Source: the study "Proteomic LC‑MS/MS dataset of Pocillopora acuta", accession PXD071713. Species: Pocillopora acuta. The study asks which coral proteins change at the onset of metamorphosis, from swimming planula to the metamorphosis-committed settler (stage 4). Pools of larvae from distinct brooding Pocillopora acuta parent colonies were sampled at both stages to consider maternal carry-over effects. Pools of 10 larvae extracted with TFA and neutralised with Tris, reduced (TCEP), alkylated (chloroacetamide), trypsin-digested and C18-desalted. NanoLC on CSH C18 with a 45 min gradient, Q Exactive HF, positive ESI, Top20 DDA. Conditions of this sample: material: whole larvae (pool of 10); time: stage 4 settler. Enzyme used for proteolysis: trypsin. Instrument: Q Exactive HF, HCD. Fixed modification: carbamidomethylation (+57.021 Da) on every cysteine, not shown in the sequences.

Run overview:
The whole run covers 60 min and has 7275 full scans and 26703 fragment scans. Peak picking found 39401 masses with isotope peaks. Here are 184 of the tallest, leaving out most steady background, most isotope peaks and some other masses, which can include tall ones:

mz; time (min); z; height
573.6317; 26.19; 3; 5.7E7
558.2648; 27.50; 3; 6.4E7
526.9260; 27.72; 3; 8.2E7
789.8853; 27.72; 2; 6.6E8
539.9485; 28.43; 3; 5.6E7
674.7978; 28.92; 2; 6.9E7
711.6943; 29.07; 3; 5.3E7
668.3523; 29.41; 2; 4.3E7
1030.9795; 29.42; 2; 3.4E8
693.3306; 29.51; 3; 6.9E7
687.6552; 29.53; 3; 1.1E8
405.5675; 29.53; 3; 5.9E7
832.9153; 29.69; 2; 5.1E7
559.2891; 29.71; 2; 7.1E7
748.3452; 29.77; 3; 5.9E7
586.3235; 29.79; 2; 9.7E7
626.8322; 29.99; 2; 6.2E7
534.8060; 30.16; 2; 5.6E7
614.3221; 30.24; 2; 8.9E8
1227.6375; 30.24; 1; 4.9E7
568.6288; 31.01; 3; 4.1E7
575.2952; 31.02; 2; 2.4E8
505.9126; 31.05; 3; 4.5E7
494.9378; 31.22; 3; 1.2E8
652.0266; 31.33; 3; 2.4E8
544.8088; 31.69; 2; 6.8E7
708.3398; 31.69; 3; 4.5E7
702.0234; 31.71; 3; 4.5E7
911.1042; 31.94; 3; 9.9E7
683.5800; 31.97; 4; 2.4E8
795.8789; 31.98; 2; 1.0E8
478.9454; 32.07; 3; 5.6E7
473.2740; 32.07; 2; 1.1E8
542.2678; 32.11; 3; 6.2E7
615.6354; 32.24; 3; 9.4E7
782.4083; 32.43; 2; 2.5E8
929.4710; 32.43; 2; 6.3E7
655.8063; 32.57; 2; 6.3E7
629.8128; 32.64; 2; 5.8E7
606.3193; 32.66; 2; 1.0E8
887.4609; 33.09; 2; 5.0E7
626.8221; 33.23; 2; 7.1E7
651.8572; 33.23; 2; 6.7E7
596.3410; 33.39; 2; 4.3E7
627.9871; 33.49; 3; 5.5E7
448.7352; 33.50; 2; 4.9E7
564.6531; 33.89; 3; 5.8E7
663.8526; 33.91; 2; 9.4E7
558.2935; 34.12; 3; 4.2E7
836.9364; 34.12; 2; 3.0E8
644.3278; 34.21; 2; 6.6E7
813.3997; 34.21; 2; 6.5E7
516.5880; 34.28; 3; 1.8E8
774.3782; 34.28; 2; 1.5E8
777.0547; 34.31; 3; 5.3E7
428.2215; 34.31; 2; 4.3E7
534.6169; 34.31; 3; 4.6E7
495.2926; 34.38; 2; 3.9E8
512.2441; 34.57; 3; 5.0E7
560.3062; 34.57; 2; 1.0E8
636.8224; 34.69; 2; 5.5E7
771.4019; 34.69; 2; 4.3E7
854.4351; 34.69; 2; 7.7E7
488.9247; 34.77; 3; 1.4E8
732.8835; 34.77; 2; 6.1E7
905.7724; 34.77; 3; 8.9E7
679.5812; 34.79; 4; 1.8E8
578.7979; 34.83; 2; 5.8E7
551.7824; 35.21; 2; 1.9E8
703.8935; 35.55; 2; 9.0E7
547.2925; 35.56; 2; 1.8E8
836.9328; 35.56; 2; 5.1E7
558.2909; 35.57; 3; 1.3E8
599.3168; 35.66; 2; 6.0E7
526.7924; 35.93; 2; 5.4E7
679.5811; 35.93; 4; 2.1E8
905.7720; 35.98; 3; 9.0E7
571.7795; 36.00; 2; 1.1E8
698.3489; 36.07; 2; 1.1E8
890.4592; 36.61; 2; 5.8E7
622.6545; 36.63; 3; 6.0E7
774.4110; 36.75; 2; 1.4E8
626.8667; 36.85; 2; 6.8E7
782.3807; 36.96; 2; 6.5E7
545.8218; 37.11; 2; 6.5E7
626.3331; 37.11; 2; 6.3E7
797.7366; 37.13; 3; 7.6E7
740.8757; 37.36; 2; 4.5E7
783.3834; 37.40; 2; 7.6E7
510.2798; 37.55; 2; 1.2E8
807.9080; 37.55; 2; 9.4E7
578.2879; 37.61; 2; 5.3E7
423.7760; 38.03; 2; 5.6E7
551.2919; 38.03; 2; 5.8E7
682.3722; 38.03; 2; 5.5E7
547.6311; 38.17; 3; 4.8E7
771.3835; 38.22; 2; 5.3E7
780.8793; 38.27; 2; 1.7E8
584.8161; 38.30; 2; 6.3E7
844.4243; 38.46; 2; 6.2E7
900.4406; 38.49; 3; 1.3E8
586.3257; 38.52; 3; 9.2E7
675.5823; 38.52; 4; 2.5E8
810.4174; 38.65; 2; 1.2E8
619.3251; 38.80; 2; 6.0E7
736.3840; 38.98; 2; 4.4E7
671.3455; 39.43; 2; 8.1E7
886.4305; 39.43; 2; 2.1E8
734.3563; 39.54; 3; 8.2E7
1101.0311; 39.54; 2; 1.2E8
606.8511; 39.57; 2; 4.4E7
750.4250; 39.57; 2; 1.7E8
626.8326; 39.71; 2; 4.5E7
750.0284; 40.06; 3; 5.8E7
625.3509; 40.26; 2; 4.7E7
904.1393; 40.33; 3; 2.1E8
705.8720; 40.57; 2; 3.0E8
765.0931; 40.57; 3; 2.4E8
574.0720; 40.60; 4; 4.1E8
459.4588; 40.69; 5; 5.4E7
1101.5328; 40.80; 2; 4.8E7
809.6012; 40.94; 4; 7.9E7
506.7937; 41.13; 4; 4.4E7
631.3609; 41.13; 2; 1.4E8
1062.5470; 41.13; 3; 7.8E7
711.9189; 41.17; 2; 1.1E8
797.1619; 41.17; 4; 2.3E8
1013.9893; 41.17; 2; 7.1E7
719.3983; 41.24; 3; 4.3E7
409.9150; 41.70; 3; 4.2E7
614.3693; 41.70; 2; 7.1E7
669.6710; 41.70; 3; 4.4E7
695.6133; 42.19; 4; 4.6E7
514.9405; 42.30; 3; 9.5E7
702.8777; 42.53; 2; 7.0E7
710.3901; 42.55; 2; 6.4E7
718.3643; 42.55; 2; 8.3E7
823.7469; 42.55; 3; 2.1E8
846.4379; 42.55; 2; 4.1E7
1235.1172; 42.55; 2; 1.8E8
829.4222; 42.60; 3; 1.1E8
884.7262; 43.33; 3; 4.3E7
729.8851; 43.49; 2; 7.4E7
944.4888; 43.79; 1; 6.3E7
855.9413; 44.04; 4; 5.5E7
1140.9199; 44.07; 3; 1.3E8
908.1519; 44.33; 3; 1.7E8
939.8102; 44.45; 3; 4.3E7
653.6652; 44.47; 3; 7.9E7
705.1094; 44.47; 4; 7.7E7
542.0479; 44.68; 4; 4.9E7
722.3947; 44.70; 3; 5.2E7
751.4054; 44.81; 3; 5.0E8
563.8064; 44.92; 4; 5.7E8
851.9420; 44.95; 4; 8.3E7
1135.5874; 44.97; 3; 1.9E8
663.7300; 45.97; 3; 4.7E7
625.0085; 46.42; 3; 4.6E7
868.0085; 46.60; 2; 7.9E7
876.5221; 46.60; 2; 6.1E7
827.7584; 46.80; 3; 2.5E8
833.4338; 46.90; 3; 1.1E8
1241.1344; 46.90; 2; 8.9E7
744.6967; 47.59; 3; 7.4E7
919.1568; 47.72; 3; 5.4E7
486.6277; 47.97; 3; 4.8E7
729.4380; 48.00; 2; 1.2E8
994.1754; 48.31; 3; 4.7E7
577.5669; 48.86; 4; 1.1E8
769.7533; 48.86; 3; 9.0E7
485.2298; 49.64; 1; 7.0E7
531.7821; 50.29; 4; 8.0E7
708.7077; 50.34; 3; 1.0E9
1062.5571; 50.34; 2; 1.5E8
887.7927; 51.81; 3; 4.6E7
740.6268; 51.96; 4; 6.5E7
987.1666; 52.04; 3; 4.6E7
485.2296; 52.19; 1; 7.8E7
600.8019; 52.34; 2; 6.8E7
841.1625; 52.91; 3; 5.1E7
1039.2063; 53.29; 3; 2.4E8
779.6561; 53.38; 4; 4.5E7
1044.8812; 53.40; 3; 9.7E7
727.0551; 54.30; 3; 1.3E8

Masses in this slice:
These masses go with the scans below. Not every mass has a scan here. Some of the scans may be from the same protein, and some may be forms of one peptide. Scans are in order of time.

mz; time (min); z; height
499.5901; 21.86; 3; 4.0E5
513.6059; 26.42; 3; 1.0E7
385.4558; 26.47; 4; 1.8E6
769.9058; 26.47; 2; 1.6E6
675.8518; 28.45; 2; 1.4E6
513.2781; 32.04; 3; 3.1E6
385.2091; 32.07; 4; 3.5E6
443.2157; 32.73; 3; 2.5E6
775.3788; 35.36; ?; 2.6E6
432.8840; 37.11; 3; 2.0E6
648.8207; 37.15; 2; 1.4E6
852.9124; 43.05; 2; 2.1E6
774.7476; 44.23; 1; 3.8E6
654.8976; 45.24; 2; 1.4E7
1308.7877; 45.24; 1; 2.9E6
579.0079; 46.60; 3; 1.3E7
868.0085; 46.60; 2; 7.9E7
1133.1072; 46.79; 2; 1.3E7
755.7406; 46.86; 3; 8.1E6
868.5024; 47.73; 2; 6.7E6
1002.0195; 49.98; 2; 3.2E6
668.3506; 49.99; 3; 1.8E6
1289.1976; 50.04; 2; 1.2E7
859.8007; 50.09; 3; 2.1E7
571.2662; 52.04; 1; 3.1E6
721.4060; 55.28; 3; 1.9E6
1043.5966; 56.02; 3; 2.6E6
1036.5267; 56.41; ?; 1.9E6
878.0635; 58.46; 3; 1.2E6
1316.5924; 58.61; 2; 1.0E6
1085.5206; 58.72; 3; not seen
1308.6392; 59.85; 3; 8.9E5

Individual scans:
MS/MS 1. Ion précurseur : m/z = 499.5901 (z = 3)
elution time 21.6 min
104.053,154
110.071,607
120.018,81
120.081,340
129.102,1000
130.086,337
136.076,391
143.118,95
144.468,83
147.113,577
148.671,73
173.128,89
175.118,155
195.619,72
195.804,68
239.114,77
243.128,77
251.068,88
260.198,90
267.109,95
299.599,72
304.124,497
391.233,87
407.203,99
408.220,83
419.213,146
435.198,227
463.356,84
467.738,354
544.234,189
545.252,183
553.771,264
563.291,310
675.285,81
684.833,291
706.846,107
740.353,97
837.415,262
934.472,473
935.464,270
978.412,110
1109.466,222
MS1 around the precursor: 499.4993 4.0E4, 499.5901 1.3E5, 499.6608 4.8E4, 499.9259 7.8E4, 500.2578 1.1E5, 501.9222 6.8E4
Annotated peaks: y1 147.113; y2 260.198; y3 391.233; y6 740.353; y7 837.415; y7²⁺ 419.213; y8 934.472; y8²⁺ 467.738; y12²⁺ 684.833; b5 563.291; b10²⁺ 553.771; y1-H2O 129.102; y1-NH3 130.086; b4-H2O 408.220; b10-NH3²⁺ 545.252; int(EH-CO) 239.114; int(EH) 267.109; int(PAEH) 435.198; int(PPYADM) 675.285; imm M 104.053; imm H 110.071; imm Y 136.076
First choice: KPAEHPPYADMIK (99%)
Source protein: a variant or close relative of H15 domain-containing protein (PMEA_00006914, A0AAU9WG57, Pocillopora meandrina)

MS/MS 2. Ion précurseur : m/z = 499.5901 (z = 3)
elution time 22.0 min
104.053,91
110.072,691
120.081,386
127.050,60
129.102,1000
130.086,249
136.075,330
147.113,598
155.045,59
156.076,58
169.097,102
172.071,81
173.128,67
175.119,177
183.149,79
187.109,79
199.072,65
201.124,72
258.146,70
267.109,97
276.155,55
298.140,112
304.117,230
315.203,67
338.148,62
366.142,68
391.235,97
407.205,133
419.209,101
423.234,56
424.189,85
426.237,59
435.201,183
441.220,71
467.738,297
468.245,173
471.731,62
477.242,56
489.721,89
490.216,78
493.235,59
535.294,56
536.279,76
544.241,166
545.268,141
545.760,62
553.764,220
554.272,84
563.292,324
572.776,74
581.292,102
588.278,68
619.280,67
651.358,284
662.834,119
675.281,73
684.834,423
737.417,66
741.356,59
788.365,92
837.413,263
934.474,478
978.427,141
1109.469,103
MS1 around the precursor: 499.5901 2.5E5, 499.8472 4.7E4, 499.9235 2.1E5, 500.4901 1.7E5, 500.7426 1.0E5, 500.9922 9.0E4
Same precursor as scan 1 and at about the same time. Shared peaks include that scan's b10²⁺, y1, y3, y7, y7²⁺, y8, y8²⁺ and y12²⁺.
Annotated peaks: y1 147.113; y3 391.235; y7 837.413; y7²⁺ 419.209; y8 934.474; y8²⁺ 467.738; y12²⁺ 684.834; b4 426.237; b5 563.292; b10²⁺ 553.764; b11²⁺ 619.280; y1-H2O 129.102; y1-NH3 130.086; a5 535.294; int(PA) 169.097; int(EH) 267.109; int(PAE) 298.140; int(AEH) 338.148; int(PAEH) 435.201; int(PPYAD) 544.241; int(PPYADM) 675.281; imm M 104.053; imm H 110.072; imm Y 136.075
First choice: KPAEHPPYADMIK (99%)
Source protein: a variant or close relative of H15 domain-containing protein (PMEA_00006914, A0AAU9WG57, Pocillopora meandrina)

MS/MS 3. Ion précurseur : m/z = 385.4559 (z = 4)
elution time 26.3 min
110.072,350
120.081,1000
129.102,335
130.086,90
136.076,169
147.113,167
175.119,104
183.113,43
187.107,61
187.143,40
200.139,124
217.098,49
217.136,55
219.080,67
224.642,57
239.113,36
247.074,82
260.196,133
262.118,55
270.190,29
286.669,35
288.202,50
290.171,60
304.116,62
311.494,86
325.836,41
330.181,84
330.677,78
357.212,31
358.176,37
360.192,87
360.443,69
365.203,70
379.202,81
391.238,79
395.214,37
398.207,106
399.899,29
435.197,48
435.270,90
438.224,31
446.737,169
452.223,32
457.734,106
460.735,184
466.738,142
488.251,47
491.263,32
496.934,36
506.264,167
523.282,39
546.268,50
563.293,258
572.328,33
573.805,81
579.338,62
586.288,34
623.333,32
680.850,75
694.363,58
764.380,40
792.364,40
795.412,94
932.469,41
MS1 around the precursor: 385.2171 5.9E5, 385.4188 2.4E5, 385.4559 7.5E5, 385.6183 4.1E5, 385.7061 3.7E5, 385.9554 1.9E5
Annotated peaks: y1 147.113; y2 260.196; y3 391.238; y4 506.264; b5 563.293; b6²⁺ 330.677; b7²⁺ 379.202; b8²⁺ 460.735; y1-H2O 129.102; y1-NH3 130.086; y4-H2O 488.251; b5-NH3 546.268; b8-NH3²⁺ 452.223; int(PPY) 358.176; int(PAEH) 435.197; int(PPYID) 586.288; imm H 110.072; imm Y 136.076
First choice: KPAEHPPYIDMIK (98%)
Source protein: H15 domain-containing protein (PMEA_00006914, A0AAU9WG57, Pocillopora meandrina)

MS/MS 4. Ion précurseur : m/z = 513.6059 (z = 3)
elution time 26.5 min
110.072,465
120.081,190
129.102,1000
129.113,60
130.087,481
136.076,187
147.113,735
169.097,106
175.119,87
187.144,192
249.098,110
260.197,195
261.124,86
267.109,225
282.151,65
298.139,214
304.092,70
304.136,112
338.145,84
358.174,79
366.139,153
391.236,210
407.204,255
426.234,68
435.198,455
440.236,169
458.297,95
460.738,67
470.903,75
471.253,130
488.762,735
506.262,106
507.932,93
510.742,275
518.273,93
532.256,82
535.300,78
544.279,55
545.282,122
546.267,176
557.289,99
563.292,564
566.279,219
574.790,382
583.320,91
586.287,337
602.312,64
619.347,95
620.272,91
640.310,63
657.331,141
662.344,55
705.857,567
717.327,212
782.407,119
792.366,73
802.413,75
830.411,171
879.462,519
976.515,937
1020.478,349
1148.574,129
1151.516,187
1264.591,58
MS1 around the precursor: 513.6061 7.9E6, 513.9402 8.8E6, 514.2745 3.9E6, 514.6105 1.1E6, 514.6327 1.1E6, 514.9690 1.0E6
Same neutral mass as scan 3, at another charge and at about the same time. Recurring here: scan 3's b5, b8²⁺, y1, y2, y3 and y4.
Annotated peaks: y1 147.113; y2 260.197; y3 391.236; y4 506.262; y5 619.347; y6 782.407; y7 879.462; y7²⁺ 440.236; y8 976.515; y8²⁺ 488.762; y9²⁺ 557.289; y11²⁺ 657.331; y12²⁺ 705.857; b4 426.234; b5 563.292; b5²⁺ 282.151; b8²⁺ 460.738; b10 1148.574; b10²⁺ 574.790; b11²⁺ 640.310; y1-H2O 129.102; y1-NH3 130.087; b5-H2O 545.282; b5-NH3 546.267; b10-NH3²⁺ 566.279; a5 535.300; precursor-NH3³⁺ 507.932; int(PA) 169.097; int(EH-H2O) 249.098; int(PY) 261.124; int(EH) 267.109; int(PAE) 298.139; int(AEH) 338.145; int(PPY) 358.174; int(PAEH) 435.198; int(PPYID) 586.287; int(PYIDM) 620.272; int(PPYIDM) 717.327; imm H 110.072; imm Y 136.076
First choice: KPAEHPPYIDMIK (99%)
Source protein: H15 domain-containing protein (PMEA_00006914, A0AAU9WG57, Pocillopora meandrina)

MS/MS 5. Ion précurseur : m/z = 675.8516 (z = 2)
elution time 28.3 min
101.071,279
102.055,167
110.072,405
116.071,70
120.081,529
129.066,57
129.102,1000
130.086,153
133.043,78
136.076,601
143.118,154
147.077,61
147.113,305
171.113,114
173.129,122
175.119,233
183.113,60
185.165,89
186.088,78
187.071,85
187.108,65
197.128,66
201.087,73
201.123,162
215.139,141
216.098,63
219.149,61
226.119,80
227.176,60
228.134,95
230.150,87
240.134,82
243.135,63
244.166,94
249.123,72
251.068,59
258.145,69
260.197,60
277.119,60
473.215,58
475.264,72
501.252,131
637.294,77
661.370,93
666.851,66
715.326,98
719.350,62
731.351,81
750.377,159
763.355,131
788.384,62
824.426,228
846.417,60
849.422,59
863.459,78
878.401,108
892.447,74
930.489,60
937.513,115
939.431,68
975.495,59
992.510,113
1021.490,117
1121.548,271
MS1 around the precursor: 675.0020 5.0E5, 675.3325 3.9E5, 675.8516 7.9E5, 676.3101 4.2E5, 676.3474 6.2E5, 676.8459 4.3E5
Annotated peaks: y1 175.119; y5 637.294; y6 750.377; y7 863.459; y8 992.510; y9 1121.548; b2 230.150; precursor-H2O²⁺ 666.851; imm E 102.055; imm F 120.081
First choice: TKEEILEEFGR (99%)
Source protein: RRM domain-containing protein (PMEA_00009247, A0AAU9WPL6, Pocillopora meandrina)

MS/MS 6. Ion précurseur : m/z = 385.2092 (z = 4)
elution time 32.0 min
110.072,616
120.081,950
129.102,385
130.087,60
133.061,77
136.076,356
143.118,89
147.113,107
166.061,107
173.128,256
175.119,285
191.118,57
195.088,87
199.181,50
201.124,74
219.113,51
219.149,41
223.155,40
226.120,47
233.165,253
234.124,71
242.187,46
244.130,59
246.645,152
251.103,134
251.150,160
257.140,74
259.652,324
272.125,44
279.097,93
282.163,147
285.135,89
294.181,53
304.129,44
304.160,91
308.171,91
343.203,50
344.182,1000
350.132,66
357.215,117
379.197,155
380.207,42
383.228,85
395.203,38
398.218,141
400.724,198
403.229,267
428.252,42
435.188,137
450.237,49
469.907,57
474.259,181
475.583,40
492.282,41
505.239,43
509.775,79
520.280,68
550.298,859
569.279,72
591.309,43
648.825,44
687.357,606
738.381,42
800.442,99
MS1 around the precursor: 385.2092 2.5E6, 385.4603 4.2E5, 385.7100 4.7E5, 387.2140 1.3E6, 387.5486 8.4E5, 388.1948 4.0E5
Annotated peaks: y1 175.119; y2 304.160; y3 403.229; y4 550.298; y5 687.357; y5²⁺ 344.182; y6 800.442; y6²⁺ 400.724; y7²⁺ 474.259; y8²⁺ 509.775; y10²⁺ 648.825; y11³⁺ 475.583; b2 242.187; b3 357.215; b4 520.280; b5 591.309; b6 738.381; b9³⁺ 379.197; a4 492.282; int(AF-CO) 191.118; int(AF) 219.113; int(IH-CO) 223.155; int(KD) 244.130; int(DY-CO) 251.103; int(IH) 251.150; int(HF-CO) 257.140; int(DY) 279.097; int(HF) 285.135; int(DYA) 350.132; int(FIH) 398.218; imm H 110.072; imm F 120.081; imm Y 136.076
First choice: LKDYAFIHFVER (99%)
Source protein: RRM domain-containing protein (PMEA_00009247, A0AAU9WPL6, Pocillopora meandrina)

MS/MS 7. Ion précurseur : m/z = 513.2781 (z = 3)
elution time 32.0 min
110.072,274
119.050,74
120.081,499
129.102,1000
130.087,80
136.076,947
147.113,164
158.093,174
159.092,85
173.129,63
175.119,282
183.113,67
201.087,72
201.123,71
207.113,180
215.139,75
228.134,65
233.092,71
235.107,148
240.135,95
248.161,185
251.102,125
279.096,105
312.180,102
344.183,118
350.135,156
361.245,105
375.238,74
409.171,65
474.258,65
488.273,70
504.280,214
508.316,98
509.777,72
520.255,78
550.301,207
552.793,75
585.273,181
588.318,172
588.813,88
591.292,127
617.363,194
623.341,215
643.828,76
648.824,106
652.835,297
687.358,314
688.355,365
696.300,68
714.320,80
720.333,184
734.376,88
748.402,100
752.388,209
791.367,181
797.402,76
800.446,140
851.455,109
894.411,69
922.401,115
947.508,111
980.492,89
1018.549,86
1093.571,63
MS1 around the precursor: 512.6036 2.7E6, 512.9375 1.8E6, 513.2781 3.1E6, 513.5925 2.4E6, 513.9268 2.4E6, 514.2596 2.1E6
Same neutral mass as scan 6, in a different charge state and at about the same time. Shared peaks include scan 6's y1, y4, y5, y5²⁺, y6, y7²⁺, y8²⁺ and y10²⁺.
Annotated peaks: y1 175.119; y4 550.301; y5 687.358; y5²⁺ 344.183; y6 800.446; y7 947.508; y7²⁺ 474.258; y8 1018.549; y8²⁺ 509.777; y10²⁺ 648.824; y1-NH3 158.093; int(DYA) 350.135; imm H 110.072; imm F 120.081; imm Y 136.076
First choice: LKDYAFIHFVER (99%)
Source protein: RRM domain-containing protein (PMEA_00009247, A0AAU9WPL6, Pocillopora meandrina)
Apparently also in the isolation window: RYAEAEAMIESLR [z=3] - y3 375.238; y4 504.280; b4 520.255; b5 591.292; y5 617.363; b6 720.333; y6 748.402; b7 791.367

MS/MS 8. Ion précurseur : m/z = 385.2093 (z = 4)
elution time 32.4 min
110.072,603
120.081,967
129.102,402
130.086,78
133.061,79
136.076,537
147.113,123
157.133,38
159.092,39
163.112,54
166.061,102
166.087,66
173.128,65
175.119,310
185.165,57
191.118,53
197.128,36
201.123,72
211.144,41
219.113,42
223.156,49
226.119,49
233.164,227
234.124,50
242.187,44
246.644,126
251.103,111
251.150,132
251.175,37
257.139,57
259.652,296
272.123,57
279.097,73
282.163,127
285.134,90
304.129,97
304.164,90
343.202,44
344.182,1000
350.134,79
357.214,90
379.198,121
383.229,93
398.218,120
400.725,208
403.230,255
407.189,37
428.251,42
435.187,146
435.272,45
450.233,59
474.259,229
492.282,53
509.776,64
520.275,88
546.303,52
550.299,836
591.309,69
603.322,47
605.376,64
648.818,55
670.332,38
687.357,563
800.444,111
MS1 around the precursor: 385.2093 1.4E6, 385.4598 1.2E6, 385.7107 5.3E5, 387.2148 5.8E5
The same precursor as scan 6 and at about the same time. Recurring here: that scan's y4, y5, y5²⁺, y6, y6²⁺, y7²⁺, y8²⁺ and y10²⁺.
Annotated peaks: y1 175.119; y2 304.164; y3 403.230; y4 550.299; y5 687.357; y5²⁺ 344.182; y6 800.444; y6²⁺ 400.725; y7²⁺ 474.259; y8²⁺ 509.776; y10²⁺ 648.818; b2 242.187; b3 357.214; b4 520.275; b5 591.309; b9³⁺ 379.198; y5-NH3 670.332; a4 492.282; int(AF-CO) 191.118; int(AF) 219.113; int(IH-CO) 223.156; int(DY-CO) 251.103; int(IH) 251.150; int(HF-CO) 257.139; int(DY) 279.097; int(HF) 285.134; int(DYA) 350.134; int(FIH) 398.218; int(KDY) 407.189; imm H 110.072; imm F 120.081; imm Y 136.076
First choice: LKDYAFIHFVER (99%)
Source protein: RRM domain-containing protein (PMEA_00009247, A0AAU9WPL6, Pocillopora meandrina)

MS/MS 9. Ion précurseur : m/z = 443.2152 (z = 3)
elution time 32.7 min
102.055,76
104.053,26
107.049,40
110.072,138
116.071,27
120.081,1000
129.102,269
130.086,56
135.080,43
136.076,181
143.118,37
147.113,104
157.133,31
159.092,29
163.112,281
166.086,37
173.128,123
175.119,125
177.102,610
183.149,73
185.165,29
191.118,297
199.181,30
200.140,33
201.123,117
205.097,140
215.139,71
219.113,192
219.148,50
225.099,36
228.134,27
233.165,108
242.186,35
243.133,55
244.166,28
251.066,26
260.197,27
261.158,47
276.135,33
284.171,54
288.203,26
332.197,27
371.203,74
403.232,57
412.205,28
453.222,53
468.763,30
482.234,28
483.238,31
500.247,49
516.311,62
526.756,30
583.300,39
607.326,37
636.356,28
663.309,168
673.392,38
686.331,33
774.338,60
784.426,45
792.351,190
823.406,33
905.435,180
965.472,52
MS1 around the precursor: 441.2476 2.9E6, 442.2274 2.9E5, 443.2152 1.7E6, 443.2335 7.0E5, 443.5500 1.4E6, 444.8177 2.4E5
Annotated peaks: y1 147.113; y2 284.171; y3 371.203; y4 500.247; y5 663.309; y6 792.351; y7 905.435; y7²⁺ 453.222; y8²⁺ 526.756; b2 205.097; b3 276.135; y1-H2O 129.102; y1-NH3 130.086; y4-H2O 482.234; y6-H2O 774.338; a2 177.102; int(FA-CO) 191.118; int(LE-CO) 215.139; int(FA) 219.113; int(SH) 225.099; int(FL-CO) 233.165; int(LE) 243.133; int(FL) 261.158; int(AFL) 332.197; imm E 102.055; imm H 110.072; imm F 120.081; imm Y 136.076
First choice: GFAFLEYESHK (99%)
Source protein: RRM domain-containing protein (PMEA_00009247, A0AAU9WPL6, Pocillopora meandrina)

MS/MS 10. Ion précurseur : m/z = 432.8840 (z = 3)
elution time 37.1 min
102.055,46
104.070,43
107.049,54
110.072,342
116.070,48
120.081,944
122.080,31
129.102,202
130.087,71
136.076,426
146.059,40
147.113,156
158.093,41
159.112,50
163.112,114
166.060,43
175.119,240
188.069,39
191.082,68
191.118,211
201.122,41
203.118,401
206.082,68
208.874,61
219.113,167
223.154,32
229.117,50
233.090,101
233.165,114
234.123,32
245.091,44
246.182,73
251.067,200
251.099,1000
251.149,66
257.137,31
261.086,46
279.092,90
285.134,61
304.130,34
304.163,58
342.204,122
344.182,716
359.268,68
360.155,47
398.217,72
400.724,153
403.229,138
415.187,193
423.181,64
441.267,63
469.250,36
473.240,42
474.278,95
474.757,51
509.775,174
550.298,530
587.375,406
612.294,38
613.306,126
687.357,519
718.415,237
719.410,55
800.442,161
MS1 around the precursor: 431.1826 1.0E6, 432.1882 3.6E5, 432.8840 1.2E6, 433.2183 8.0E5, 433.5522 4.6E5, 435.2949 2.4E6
Relative to scan 6, the neutral mass is about 241.18 Da lighter. The peaks in common include scan 6's y2, y3, y4, y5, y5²⁺, y6, y6²⁺ and y8²⁺.
Annotated peaks: y1 175.119; y2 304.163; y3 403.229; y4 550.298; y5 687.357; y5²⁺ 344.182; y6 800.442; y6²⁺ 400.724; y8²⁺ 509.775; y1-NH3 158.093; b2-H2O 261.086; a2 251.099; int(AF-CO) 191.118; int(VE-CO) 201.122; int(AF) 219.113; int(IH-CO) 223.154; int(VE) 229.117; int(IH) 251.149; int(HF-CO) 257.137; int(HF) 285.134; int(FIH) 398.217; imm E 102.055; imm H 110.072; imm F 120.081; imm Y 136.076
First choice: DYAFIHFVER (99%)
Source protein: RRM domain-containing protein (PMEA_00009247, A0AAU9WPL6, Pocillopora meandrina)

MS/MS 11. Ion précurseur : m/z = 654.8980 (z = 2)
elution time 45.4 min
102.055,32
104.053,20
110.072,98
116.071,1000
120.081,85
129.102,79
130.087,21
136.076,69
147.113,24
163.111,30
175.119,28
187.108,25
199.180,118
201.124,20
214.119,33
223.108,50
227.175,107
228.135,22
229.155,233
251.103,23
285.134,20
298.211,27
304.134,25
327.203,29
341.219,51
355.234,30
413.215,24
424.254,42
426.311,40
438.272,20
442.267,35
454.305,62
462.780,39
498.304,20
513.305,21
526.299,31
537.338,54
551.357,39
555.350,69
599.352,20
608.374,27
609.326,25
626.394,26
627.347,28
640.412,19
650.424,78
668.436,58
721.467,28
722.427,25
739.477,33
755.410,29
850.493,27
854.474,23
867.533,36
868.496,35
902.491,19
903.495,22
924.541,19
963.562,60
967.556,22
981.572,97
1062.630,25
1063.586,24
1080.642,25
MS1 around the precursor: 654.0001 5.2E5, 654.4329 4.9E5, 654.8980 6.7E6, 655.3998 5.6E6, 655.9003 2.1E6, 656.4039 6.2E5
Annotated peaks: y1 116.071; y2 229.155; y5 442.267; b2 227.175; b3 298.211; b4 355.234; b5 454.305; b6 555.350; b7 668.436; b8 739.477; b9 867.533; b10 924.541; b11 981.572; b12 1080.642; b6-H2O 537.338; b7-H2O 650.424; b8-H2O 721.467; b11-H2O 963.562; b12-H2O 1062.630; a2 199.180; a5 426.311; int(VT) 201.124; int(GGV) 214.119; int(AGV) 228.135; int(GGVL) 327.203; int(LAGV) 341.219
First choice: LLAGVTIAQGGVLP (99%)
Source protein: H15 domain-containing protein (PMEA_00006914, A0AAU9WG57, Pocillopora meandrina)

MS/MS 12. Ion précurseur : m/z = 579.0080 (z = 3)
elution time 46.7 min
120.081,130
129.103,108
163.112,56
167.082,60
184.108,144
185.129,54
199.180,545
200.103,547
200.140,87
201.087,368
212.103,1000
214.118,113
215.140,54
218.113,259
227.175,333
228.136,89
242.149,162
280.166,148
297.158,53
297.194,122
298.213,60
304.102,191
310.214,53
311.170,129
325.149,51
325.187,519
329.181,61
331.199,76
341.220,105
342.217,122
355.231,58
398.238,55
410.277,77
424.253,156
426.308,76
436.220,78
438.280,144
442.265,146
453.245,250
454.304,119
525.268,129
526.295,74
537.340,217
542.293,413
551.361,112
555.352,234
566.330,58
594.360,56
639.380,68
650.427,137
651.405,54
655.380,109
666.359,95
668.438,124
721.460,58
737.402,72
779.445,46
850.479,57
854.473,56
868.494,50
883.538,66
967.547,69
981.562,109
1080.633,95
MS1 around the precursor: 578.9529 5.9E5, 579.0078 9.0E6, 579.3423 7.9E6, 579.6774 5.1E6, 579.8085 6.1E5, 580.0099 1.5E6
Compared with scan 11, this peptide measures about 426.22 Da heavier. Shared peaks include scan 11's b2, b3, b4, b5, b6, b7, b11 and b12. Moved by the same mass: scan 11's y1 to 542.293 (y5 here), y2 to 655.380 (y6 here), y5 to 868.494 (y9 here).
Annotated peaks: y2 218.113; y3 331.199; y5 542.293; y6 655.380; y9 868.494; b2 227.175; b3 298.213; b4 355.231; b5 454.304; b6 555.352; b7 668.438; b11 981.562; b12 1080.633; y2-H2O 200.103; y2-NH3 201.087; y5-NH3 525.268; b6-H2O 537.340; b7-H2O 650.427; b8-H2O 721.460; a2 199.180; a5 426.308; int(GGV) 214.118; int(AGV) 228.136; int(LAG) 242.149; int(VLP) 310.214; int(LPN) 325.187; int(AGVT) 329.181; int(LAGV) 341.220; int(VLPN) 424.253; int(PNIQ) 453.245
First choice: LLAGVTIAQGGVLPNIQA (99%)
Source protein: H15 domain-containing protein (PMEA_00006914, A0AAU9WG57, Pocillopora meandrina)

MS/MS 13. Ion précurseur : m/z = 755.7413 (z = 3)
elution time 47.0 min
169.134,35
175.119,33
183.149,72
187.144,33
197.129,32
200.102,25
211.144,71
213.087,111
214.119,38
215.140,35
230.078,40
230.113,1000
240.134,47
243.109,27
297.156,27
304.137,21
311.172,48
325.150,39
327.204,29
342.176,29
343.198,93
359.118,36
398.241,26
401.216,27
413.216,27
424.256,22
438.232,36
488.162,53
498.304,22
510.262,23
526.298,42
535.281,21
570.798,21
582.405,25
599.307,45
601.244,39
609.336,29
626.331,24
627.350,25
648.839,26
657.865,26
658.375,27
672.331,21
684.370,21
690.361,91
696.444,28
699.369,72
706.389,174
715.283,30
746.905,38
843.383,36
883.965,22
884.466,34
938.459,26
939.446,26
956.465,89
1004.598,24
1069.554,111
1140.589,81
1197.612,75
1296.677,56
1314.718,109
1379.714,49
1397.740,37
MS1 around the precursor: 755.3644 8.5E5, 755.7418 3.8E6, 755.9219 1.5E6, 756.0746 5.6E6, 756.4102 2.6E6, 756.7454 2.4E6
Annotated peaks: y2 230.113; y3 343.198; y7 684.370; b2 230.078; b3 359.118; b4 488.162; b5 601.244; b6 715.283; b7 843.383; b8 956.465; b9 1069.554; b9²⁺ 535.281; b10 1140.589; b10²⁺ 570.798; b11 1197.612; b11²⁺ 599.307; b12 1296.677; b12²⁺ 648.839; b13 1397.740; b13²⁺ 699.369; b17²⁺ 883.965; y2-NH3 213.087; y4-H2O 424.256; b8-H2O 938.459; b8-NH3 939.446; b13-H2O 1379.714; b13-H2O²⁺ 690.361; b14-H2O²⁺ 746.905; int(LP-CO) 183.149; int(TI-CO) 187.144; int(TI-H2O) 197.129; int(AQ) 200.102; int(LP) 211.144; int(GGV) 214.119; int(TI) 215.140; int(QGG) 243.109; int(GGVL) 327.204; int(QGGV) 342.176; b17²⁺ isotope 884.466
First choice: NDEELNKLLAGVTIAQGGVLPN (99%)
Source protein: H15 domain-containing protein (PMEA_00006914, A0AAU9WG57, Pocillopora meandrina)

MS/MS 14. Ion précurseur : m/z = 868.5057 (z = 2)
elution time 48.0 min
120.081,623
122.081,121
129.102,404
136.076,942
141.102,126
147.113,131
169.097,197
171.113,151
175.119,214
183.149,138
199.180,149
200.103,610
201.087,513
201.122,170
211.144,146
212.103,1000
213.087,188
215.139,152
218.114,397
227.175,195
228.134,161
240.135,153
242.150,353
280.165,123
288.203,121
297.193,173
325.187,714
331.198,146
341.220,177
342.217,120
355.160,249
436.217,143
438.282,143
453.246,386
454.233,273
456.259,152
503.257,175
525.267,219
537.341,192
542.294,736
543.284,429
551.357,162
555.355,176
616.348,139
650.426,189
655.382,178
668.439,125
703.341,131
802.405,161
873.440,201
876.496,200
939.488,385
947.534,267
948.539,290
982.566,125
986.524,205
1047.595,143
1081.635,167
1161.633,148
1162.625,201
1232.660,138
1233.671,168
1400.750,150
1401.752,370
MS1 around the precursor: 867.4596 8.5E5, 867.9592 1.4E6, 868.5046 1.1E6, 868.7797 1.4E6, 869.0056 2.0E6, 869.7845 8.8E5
Relative to scan 12, this peptide measures about 0.99 Da heavier. Recurring here: scan 12's b2, b6, b7, y2, y3, y5 and y6. Shifted by that mass: scan 12's b11 to 982.566, b12 to 1081.635.
Annotated peaks: y2 218.114; y3 331.198; y5 542.294; y6 655.382; b2 227.175; b6 555.355; b7 668.439; b11 982.566; b12 1081.635; y2-H2O 200.103; y2-NH3 201.087; y5-NH3 525.267; b6-H2O 537.341; b7-H2O 650.426; a2 199.180; int(AGV) 228.134; int(LAG) 242.150; int(LPN) 325.187; int(LAGV) 341.220; int(PNIQ) 453.246
First choice: LLAGVTIAQ[+0.9840]GGVLPNIQA (85%) or something unlisted (15%)
Source protein: H15 domain-containing protein (PMEA_00006914, A0AAU9WG57, Pocillopora meandrina)

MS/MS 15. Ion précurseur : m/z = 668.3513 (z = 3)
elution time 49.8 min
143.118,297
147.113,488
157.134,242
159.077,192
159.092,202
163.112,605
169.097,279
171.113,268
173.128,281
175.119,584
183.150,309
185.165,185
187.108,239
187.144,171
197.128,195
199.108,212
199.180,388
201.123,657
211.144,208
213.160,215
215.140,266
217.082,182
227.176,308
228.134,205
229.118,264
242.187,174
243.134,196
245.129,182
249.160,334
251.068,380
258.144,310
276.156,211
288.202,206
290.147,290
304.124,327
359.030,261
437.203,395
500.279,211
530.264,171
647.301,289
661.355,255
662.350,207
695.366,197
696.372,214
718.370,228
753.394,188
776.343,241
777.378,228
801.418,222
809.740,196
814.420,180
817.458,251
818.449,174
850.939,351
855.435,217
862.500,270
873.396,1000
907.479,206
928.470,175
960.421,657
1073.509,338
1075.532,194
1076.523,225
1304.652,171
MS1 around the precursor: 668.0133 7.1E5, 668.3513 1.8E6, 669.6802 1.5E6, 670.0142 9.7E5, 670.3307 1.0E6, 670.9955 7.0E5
Annotated peaks: y1 175.119; y2 290.147; y5 647.301; y6 776.343; y7 873.396; y7²⁺ 437.203; y8 960.421; y9 1073.509; b2 187.108; b2-H2O 169.097; precursor-H2O³⁺ 662.350
First choice: VSEIFALGILSPEELDDR (99%)
Source protein: RRM domain-containing protein (PMEA_00009247, A0AAU9WPL6, Pocillopora meandrina)

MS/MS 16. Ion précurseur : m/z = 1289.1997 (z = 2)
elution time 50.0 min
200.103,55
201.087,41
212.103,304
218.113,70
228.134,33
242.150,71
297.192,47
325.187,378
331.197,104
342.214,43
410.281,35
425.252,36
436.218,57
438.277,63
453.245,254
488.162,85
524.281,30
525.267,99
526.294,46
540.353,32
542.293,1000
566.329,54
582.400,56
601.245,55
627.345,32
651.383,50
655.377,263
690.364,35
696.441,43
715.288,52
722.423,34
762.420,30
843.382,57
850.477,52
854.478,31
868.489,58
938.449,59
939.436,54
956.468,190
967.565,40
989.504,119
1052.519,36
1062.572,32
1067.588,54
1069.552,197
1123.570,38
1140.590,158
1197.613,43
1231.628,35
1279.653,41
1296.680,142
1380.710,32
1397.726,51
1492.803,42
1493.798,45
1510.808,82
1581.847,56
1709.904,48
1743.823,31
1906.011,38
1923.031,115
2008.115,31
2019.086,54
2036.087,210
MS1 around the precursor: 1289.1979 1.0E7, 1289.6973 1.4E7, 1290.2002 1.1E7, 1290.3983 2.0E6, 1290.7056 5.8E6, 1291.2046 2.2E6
Compared with scan 13, the neutral mass is about 312.18 Da heavier. Recurring here: scan 13's b6, b7, b8, b9, b10, b11, b12 and b13. Moved by the same mass: that scan's y2 to 542.293 (y5 here), y3 to 655.377 (y6 here).
Annotated peaks: y2 218.113; y3 331.197; y5 542.293; y6 655.377; y9 868.489; y11 1067.588; b4 488.162; b5 601.245; b6 715.288; b7 843.382; b8 956.468; b9 1069.552; b10 1140.590; b11 1197.613; b12 1296.680; b13 1397.726; b14 1510.808; b15 1581.847; b16 1709.904; b19 1923.031; b20 2036.087; y2-H2O 200.103; y2-NH3 201.087; y5-NH3 525.267; b8-H2O 938.449; b8-NH3 939.436; b9-NH3 1052.519; b10-NH3 1123.570; b12-NH3 1279.653; b13-NH3 1380.710; b13-H2O²⁺ 690.364; b14-H2O 1492.803; b20-NH3 2019.086; a20 2008.115; int(PN) 212.103; int(LN) 228.134; int(IQ) 242.150; int(LPN) 325.187; int(PNIQ) 453.245; b14-H2O isotope 1493.798
First choice: NDEELNKLLAGVTIAQGGVLPNIQA (99%)
Source protein: H15 domain-containing protein (PMEA_00006914, A0AAU9WG57, Pocillopora meandrina)

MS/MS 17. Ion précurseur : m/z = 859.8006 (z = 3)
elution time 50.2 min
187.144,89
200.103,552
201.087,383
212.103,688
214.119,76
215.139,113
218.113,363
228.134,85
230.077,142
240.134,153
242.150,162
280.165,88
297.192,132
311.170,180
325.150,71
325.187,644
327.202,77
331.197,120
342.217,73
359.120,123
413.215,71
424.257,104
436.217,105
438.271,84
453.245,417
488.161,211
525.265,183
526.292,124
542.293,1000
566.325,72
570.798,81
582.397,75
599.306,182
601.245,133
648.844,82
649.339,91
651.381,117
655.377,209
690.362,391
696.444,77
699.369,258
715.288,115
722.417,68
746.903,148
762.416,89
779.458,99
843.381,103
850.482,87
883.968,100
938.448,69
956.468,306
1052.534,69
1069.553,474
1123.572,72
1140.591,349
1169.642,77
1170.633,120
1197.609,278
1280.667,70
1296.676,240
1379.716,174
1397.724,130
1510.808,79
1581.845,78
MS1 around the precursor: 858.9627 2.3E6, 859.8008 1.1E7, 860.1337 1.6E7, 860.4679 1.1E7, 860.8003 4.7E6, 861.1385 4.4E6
Same neutral mass as scan 16, at another charge and at about the same time. Shared peaks include scan 16's b12, b13, b14, b15, y2, y3, y5 and y6.
Annotated peaks: y2 218.113; y3 331.197; y5 542.293; y6 655.377; b2 230.077; b3 359.120; b4 488.161; b5 601.245; b6 715.288; b7 843.381; b8 956.468; b9 1069.553; b10 1140.591; b10²⁺ 570.798; b11 1197.609; b11²⁺ 599.306; b12 1296.676; b12²⁺ 648.844; b13 1397.724; b13²⁺ 699.369; b14 1510.808; b15 1581.845; b17²⁺ 883.968; y2-H2O 200.103; y2-NH3 201.087; y5-NH3 525.265; b9-NH3 1052.534; b10-NH3 1123.572; b13-H2O 1379.716; b13-H2O²⁺ 690.362; b14-H2O²⁺ 746.903; int(TI-CO) 187.144; int(PN) 212.103; int(GGV) 214.119; int(TI) 215.139; int(LN) 228.134; int(IQ) 242.150; int(LPN) 325.187; int(GGVL) 327.202; int(VLPN) 424.257; int(LPNI) 438.271; int(PNIQ) 453.245
First choice: NDEELNKLLAGVTIAQGGVLPNIQA (99%)
Source protein: H15 domain-containing protein (PMEA_00006914, A0AAU9WG57, Pocillopora meandrina)

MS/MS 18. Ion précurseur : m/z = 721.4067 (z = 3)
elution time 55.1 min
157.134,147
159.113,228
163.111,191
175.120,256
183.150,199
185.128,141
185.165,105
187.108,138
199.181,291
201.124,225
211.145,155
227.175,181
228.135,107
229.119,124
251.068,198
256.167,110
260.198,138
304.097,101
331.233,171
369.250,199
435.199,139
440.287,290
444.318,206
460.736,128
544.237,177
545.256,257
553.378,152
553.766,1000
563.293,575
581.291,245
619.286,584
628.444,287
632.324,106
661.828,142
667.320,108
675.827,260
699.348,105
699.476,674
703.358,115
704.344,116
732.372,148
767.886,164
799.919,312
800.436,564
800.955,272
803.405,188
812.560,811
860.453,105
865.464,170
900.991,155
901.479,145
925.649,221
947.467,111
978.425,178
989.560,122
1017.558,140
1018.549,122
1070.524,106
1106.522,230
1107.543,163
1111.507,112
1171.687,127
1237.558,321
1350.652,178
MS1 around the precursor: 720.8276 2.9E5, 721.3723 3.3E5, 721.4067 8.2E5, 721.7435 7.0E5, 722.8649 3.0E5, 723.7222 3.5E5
Annotated peaks: y2 260.198; y3 331.233; y4 444.318; y6 628.444; y7 699.476; y8 812.560; y9 925.649; y19²⁺ 1017.558; b5 563.293; b8²⁺ 460.736; b10 1106.522; b10²⁺ 553.766; b11 1237.558; b11²⁺ 619.286; b12 1350.652; b12²⁺ 675.827; b13²⁺ 732.372; b14²⁺ 767.886; b15²⁺ 803.405; b10-NH3²⁺ 545.256; b12-NH3²⁺ 667.320; int(IA-CO) 157.134; int(IA) 185.128; int(II-CO) 199.181; int(II) 227.175; int(IAA) 256.167; int(IIAA) 369.250; int(PAEH) 435.199; int(PPYAD) 544.237
First choice: KPAEHPPYADMIIAAILALK (99%)
Source protein: a variant or close relative of H15 domain-containing protein (PMEA_00006914, A0AAU9WG57, Pocillopora meandrina)

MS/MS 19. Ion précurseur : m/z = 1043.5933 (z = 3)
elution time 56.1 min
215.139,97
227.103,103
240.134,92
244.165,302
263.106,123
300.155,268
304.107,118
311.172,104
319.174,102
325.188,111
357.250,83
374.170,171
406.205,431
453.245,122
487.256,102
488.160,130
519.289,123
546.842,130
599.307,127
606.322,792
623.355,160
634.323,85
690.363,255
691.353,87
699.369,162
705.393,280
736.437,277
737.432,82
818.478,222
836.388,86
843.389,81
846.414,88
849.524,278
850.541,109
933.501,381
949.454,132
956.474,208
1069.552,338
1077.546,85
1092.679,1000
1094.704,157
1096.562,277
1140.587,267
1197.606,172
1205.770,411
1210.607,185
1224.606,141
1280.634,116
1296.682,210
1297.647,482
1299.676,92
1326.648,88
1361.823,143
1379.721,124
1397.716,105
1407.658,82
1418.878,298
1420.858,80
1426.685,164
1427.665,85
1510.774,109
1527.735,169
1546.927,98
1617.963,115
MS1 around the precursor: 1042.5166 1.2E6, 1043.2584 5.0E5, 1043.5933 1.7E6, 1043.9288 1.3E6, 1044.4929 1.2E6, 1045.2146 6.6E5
Annotated peaks: y2 244.165; y3 357.250; y10 1092.679; y10²⁺ 546.842; y11 1205.770; y14 1418.878; y15 1546.927; y16 1617.963; b4 488.160; b7 843.389; b8 956.474; b9 1069.552; b10 1140.587; b11 1197.606; b11²⁺ 599.307; b12 1296.682; b13 1397.716; b13²⁺ 699.369; b13-H2O 1379.721; b13-H2O²⁺ 690.363; int(LPN) 325.188; int(PNIQ) 453.245; int(PNIQAV) 623.355
First choice: NDEELNKLLAGVTIAQGGVLPNIQAVLLPK at M+1 (90%)
Source protein: a variant or close relative of H15 domain-containing protein (PMEA_00006914, A0AAU9WG57, Pocillopora meandrina)

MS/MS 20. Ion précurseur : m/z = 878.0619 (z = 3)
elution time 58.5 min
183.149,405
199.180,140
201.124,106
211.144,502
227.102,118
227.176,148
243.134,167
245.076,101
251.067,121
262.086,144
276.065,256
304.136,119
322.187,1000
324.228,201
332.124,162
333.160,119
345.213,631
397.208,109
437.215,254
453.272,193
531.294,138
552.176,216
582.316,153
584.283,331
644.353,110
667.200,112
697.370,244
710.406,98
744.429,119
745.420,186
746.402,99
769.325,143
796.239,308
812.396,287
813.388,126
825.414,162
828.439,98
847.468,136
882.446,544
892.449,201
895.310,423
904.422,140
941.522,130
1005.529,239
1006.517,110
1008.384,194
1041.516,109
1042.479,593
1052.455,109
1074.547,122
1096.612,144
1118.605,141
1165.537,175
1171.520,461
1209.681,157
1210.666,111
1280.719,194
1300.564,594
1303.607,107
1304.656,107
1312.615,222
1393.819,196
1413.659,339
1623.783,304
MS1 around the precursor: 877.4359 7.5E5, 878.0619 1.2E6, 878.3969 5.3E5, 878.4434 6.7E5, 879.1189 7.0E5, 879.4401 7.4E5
Annotated peaks: y2 322.187; y3 437.215; y4 584.283; y5 697.370; y7 882.446; y8 1042.479; y9 1171.520; y10 1300.564; y11 1413.659; y13 1623.783; y13²⁺ 812.396; b2 276.065; b4 552.176; b5 667.200; b6 796.239; b7 895.310; int(IP-CO) 183.149; int(LL-CO) 199.180; int(IP) 211.144; int(LL) 227.176; int(LE) 243.134; int(ED) 245.076; int(IPL) 324.228; int(PLLE) 453.272; int(PLLEE) 582.316
First choice: DCFEDEVIPLLEECGQIFDFR at M+1 (99%)
Source protein: a variant or close relative of RRM domain-containing protein (PMEA_00009247, A0AAU9WPL6, Pocillopora meandrina)

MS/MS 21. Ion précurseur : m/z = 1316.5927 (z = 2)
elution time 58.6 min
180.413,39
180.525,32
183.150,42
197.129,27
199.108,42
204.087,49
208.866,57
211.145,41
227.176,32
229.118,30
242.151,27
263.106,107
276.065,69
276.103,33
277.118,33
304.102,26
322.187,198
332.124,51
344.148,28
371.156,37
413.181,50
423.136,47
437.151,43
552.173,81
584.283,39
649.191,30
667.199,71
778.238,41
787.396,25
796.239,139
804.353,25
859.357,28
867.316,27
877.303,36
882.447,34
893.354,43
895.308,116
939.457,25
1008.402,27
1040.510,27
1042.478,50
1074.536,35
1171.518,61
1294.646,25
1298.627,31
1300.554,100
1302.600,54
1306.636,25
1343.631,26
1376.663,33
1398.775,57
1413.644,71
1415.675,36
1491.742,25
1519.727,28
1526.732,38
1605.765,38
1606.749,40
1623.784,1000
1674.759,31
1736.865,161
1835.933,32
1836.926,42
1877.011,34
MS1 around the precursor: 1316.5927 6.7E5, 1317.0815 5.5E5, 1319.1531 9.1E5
Annotated peaks: y2 322.187; y4 584.283; y7 882.447; y8 1042.478; y9 1171.518; y10 1300.554; y11 1413.644; y12 1526.732; y13 1623.784; y14 1736.865; y15 1835.933; y17²⁺ 1040.510; b2 276.065; b3 423.136; b4 552.173; b5 667.199; b6 796.239; b7 895.308; b8 1008.402; y13-H2O 1605.765; y13-NH3 1606.749; b5-H2O 649.191; b6-H2O 778.238; b7-H2O 877.303; a7 867.316; int(IP-CO) 183.150; int(IP) 211.145; int(LL) 227.176; int(EV) 229.118; int(QI) 242.151; int(FE) 277.118; int(DEV) 344.148; int(CFE) 437.151; y15 isotope 1836.926
First choice: DCFEDEVIPLLEECGQIFDFR at M+1 (99%)
Source protein: a variant or close relative of RRM domain-containing protein (PMEA_00009247, A0AAU9WPL6, Pocillopora meandrina)

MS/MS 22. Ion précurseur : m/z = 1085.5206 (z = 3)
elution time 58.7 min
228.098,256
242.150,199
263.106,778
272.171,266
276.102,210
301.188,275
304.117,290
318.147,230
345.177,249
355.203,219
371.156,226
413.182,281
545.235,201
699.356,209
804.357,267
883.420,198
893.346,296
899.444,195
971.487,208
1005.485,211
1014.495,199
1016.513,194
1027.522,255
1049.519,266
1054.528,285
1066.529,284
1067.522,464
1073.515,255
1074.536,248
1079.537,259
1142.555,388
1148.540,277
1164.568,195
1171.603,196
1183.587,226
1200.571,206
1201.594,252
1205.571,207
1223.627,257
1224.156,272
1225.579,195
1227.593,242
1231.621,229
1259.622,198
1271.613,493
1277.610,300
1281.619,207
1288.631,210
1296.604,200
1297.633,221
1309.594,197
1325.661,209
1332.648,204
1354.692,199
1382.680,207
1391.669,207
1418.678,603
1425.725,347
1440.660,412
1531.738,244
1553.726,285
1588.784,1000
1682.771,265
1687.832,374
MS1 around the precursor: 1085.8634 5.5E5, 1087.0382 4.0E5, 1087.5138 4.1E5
Annotated peaks: y3 355.203; y6 699.356; y9 1027.522; y10 1142.555; y11 1271.613; y12 1418.678; y13 1531.738; y14 1588.784; y15 1687.832; b4 345.177; y19-H2O²⁺ 1073.515; y23-NH3²⁺ 1281.619; b3-H2O 228.098; b6-H2O 545.235; precursor-H2O³⁺ 1079.537; int(AVM[+15.9949]) 318.147
First choice: SSAVM[+15.9949]ALQEASEAYLVGLFEDTNLCAIHAK (90%)
Source protein: H15 domain-containing protein (PMEA_00006914, A0AAU9WG57, Pocillopora meandrina)

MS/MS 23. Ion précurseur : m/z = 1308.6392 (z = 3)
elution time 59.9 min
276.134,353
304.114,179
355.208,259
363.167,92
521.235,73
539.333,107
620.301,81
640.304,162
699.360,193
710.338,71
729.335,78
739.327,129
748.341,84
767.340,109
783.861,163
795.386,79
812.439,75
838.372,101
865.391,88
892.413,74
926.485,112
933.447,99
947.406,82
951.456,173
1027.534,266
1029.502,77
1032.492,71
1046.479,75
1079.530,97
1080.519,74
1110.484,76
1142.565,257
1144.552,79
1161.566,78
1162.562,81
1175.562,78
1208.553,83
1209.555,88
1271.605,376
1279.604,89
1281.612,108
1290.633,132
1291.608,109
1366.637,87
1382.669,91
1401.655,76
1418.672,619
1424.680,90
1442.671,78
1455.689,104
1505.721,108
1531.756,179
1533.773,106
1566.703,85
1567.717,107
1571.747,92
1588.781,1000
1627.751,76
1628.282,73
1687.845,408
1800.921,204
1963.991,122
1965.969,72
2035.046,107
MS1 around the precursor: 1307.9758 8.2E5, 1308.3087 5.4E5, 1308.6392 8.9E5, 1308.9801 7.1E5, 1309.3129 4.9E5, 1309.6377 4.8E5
Annotated peaks: b2 276.134; b3 363.167; b5 521.235; b6 620.301; b7 767.340; b8 838.372; b9 951.456; b10 1079.530; b11 1208.553; b12 1279.604; b13 1366.637; b15 1566.703; y17-NH3 1965.969; b9-H2O 933.447; b11 isotope 1209.555; b15 isotope 1567.717
First choice: FQSSAVM[+15.9949]ALQEASEAYLVGLFEDTNLCAIHAKHTR (90%)
Source protein: H15 domain-containing protein (PMEA_00006914, A0AAU9WG57, Pocillopora meandrina)

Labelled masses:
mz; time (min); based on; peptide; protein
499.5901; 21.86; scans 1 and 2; KPAEHPPYADMIK; a variant or close relative of H15 domain-containing protein (A0AAU9WG57)
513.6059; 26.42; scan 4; KPAEHPPYIDMIK; H15 domain-containing protein (A0AAU9WG57)
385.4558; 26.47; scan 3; KPAEHPPYIDMIK; H15 domain-containing protein (A0AAU9WG57)
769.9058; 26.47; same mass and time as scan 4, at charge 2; KPAEHPPYIDMIK; H15 domain-containing protein (A0AAU9WG57)
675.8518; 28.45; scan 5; TKEEILEEFGR; RRM domain-containing protein (A0AAU9WPL6)
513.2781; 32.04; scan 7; LKDYAFIHFVER; RRM domain-containing protein (A0AAU9WPL6)
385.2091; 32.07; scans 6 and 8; LKDYAFIHFVER; RRM domain-containing protein (A0AAU9WPL6)
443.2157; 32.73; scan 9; GFAFLEYESHK; RRM domain-containing protein (A0AAU9WPL6)
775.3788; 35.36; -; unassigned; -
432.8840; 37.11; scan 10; DYAFIHFVER; RRM domain-containing protein (A0AAU9WPL6)
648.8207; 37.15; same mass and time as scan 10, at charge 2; DYAFIHFVER; RRM domain-containing protein (A0AAU9WPL6)
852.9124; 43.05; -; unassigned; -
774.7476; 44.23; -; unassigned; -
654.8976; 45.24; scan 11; LLAGVTIAQGGVLP; H15 domain-containing protein (A0AAU9WG57)
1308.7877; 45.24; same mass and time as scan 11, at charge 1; LLAGVTIAQGGVLP; H15 domain-containing protein (A0AAU9WG57)
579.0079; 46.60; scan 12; LLAGVTIAQGGVLPNIQA; H15 domain-containing protein (A0AAU9WG57)
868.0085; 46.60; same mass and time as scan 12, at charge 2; LLAGVTIAQGGVLPNIQA; H15 domain-containing protein (A0AAU9WG57)
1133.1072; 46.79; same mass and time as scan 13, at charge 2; NDEELNKLLAGVTIAQGGVLPN; H15 domain-containing protein (A0AAU9WG57)
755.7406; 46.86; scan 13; NDEELNKLLAGVTIAQGGVLPN; H15 domain-containing protein (A0AAU9WG57)
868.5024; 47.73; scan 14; LLAGVTIAQ[+0.9840]GGVLPNIQA; H15 domain-containing protein (A0AAU9WG57)
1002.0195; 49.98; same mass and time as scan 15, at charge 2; VSEIFALGILSPEELDDR; RRM domain-containing protein (A0AAU9WPL6)
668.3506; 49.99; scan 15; VSEIFALGILSPEELDDR; RRM domain-containing protein (A0AAU9WPL6)
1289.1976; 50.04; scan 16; NDEELNKLLAGVTIAQGGVLPNIQA; H15 domain-containing protein (A0AAU9WG57)
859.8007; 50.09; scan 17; NDEELNKLLAGVTIAQGGVLPNIQA; H15 domain-containing protein (A0AAU9WG57)
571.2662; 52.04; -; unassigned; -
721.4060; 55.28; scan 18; KPAEHPPYADMIIAAILALK; a variant or close relative of H15 domain-containing protein (A0AAU9WG57)
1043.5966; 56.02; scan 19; NDEELNKLLAGVTIAQGGVLPNIQAVLLPK at M+1; a variant or close relative of H15 domain-containing protein (A0AAU9WG57)
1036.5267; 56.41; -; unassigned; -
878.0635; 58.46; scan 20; DCFEDEVIPLLEECGQIFDFR at M+1; a variant or close relative of RRM domain-containing protein (A0AAU9WPL6)
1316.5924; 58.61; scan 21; DCFEDEVIPLLEECGQIFDFR at M+1; a variant or close relative of RRM domain-containing protein (A0AAU9WPL6)
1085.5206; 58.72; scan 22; SSAVM[+15.9949]ALQEASEAYLVGLFEDTNLCAIHAK; H15 domain-containing protein (A0AAU9WG57)
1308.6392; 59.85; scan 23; FQSSAVM[+15.9949]ALQEASEAYLVGLFEDTNLCAIHAKHTR; H15 domain-containing protein (A0AAU9WG57)

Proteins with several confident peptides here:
- Scans 1, 2, 3, 4, 11, 12, 13, 14, 16, 17, 18, 19, 22 and 23: 10 peptides of H15 domain-containing protein (PMEA_00006914, A0AAU9WG57, Pocillopora meandrina) or of its close relatives.
- Scans 5, 6, 7, 8, 9, 10, 15, 20 and 21: 6 peptides of RRM domain-containing protein (PMEA_00009247, A0AAU9WPL6, Pocillopora meandrina) or of its close relatives.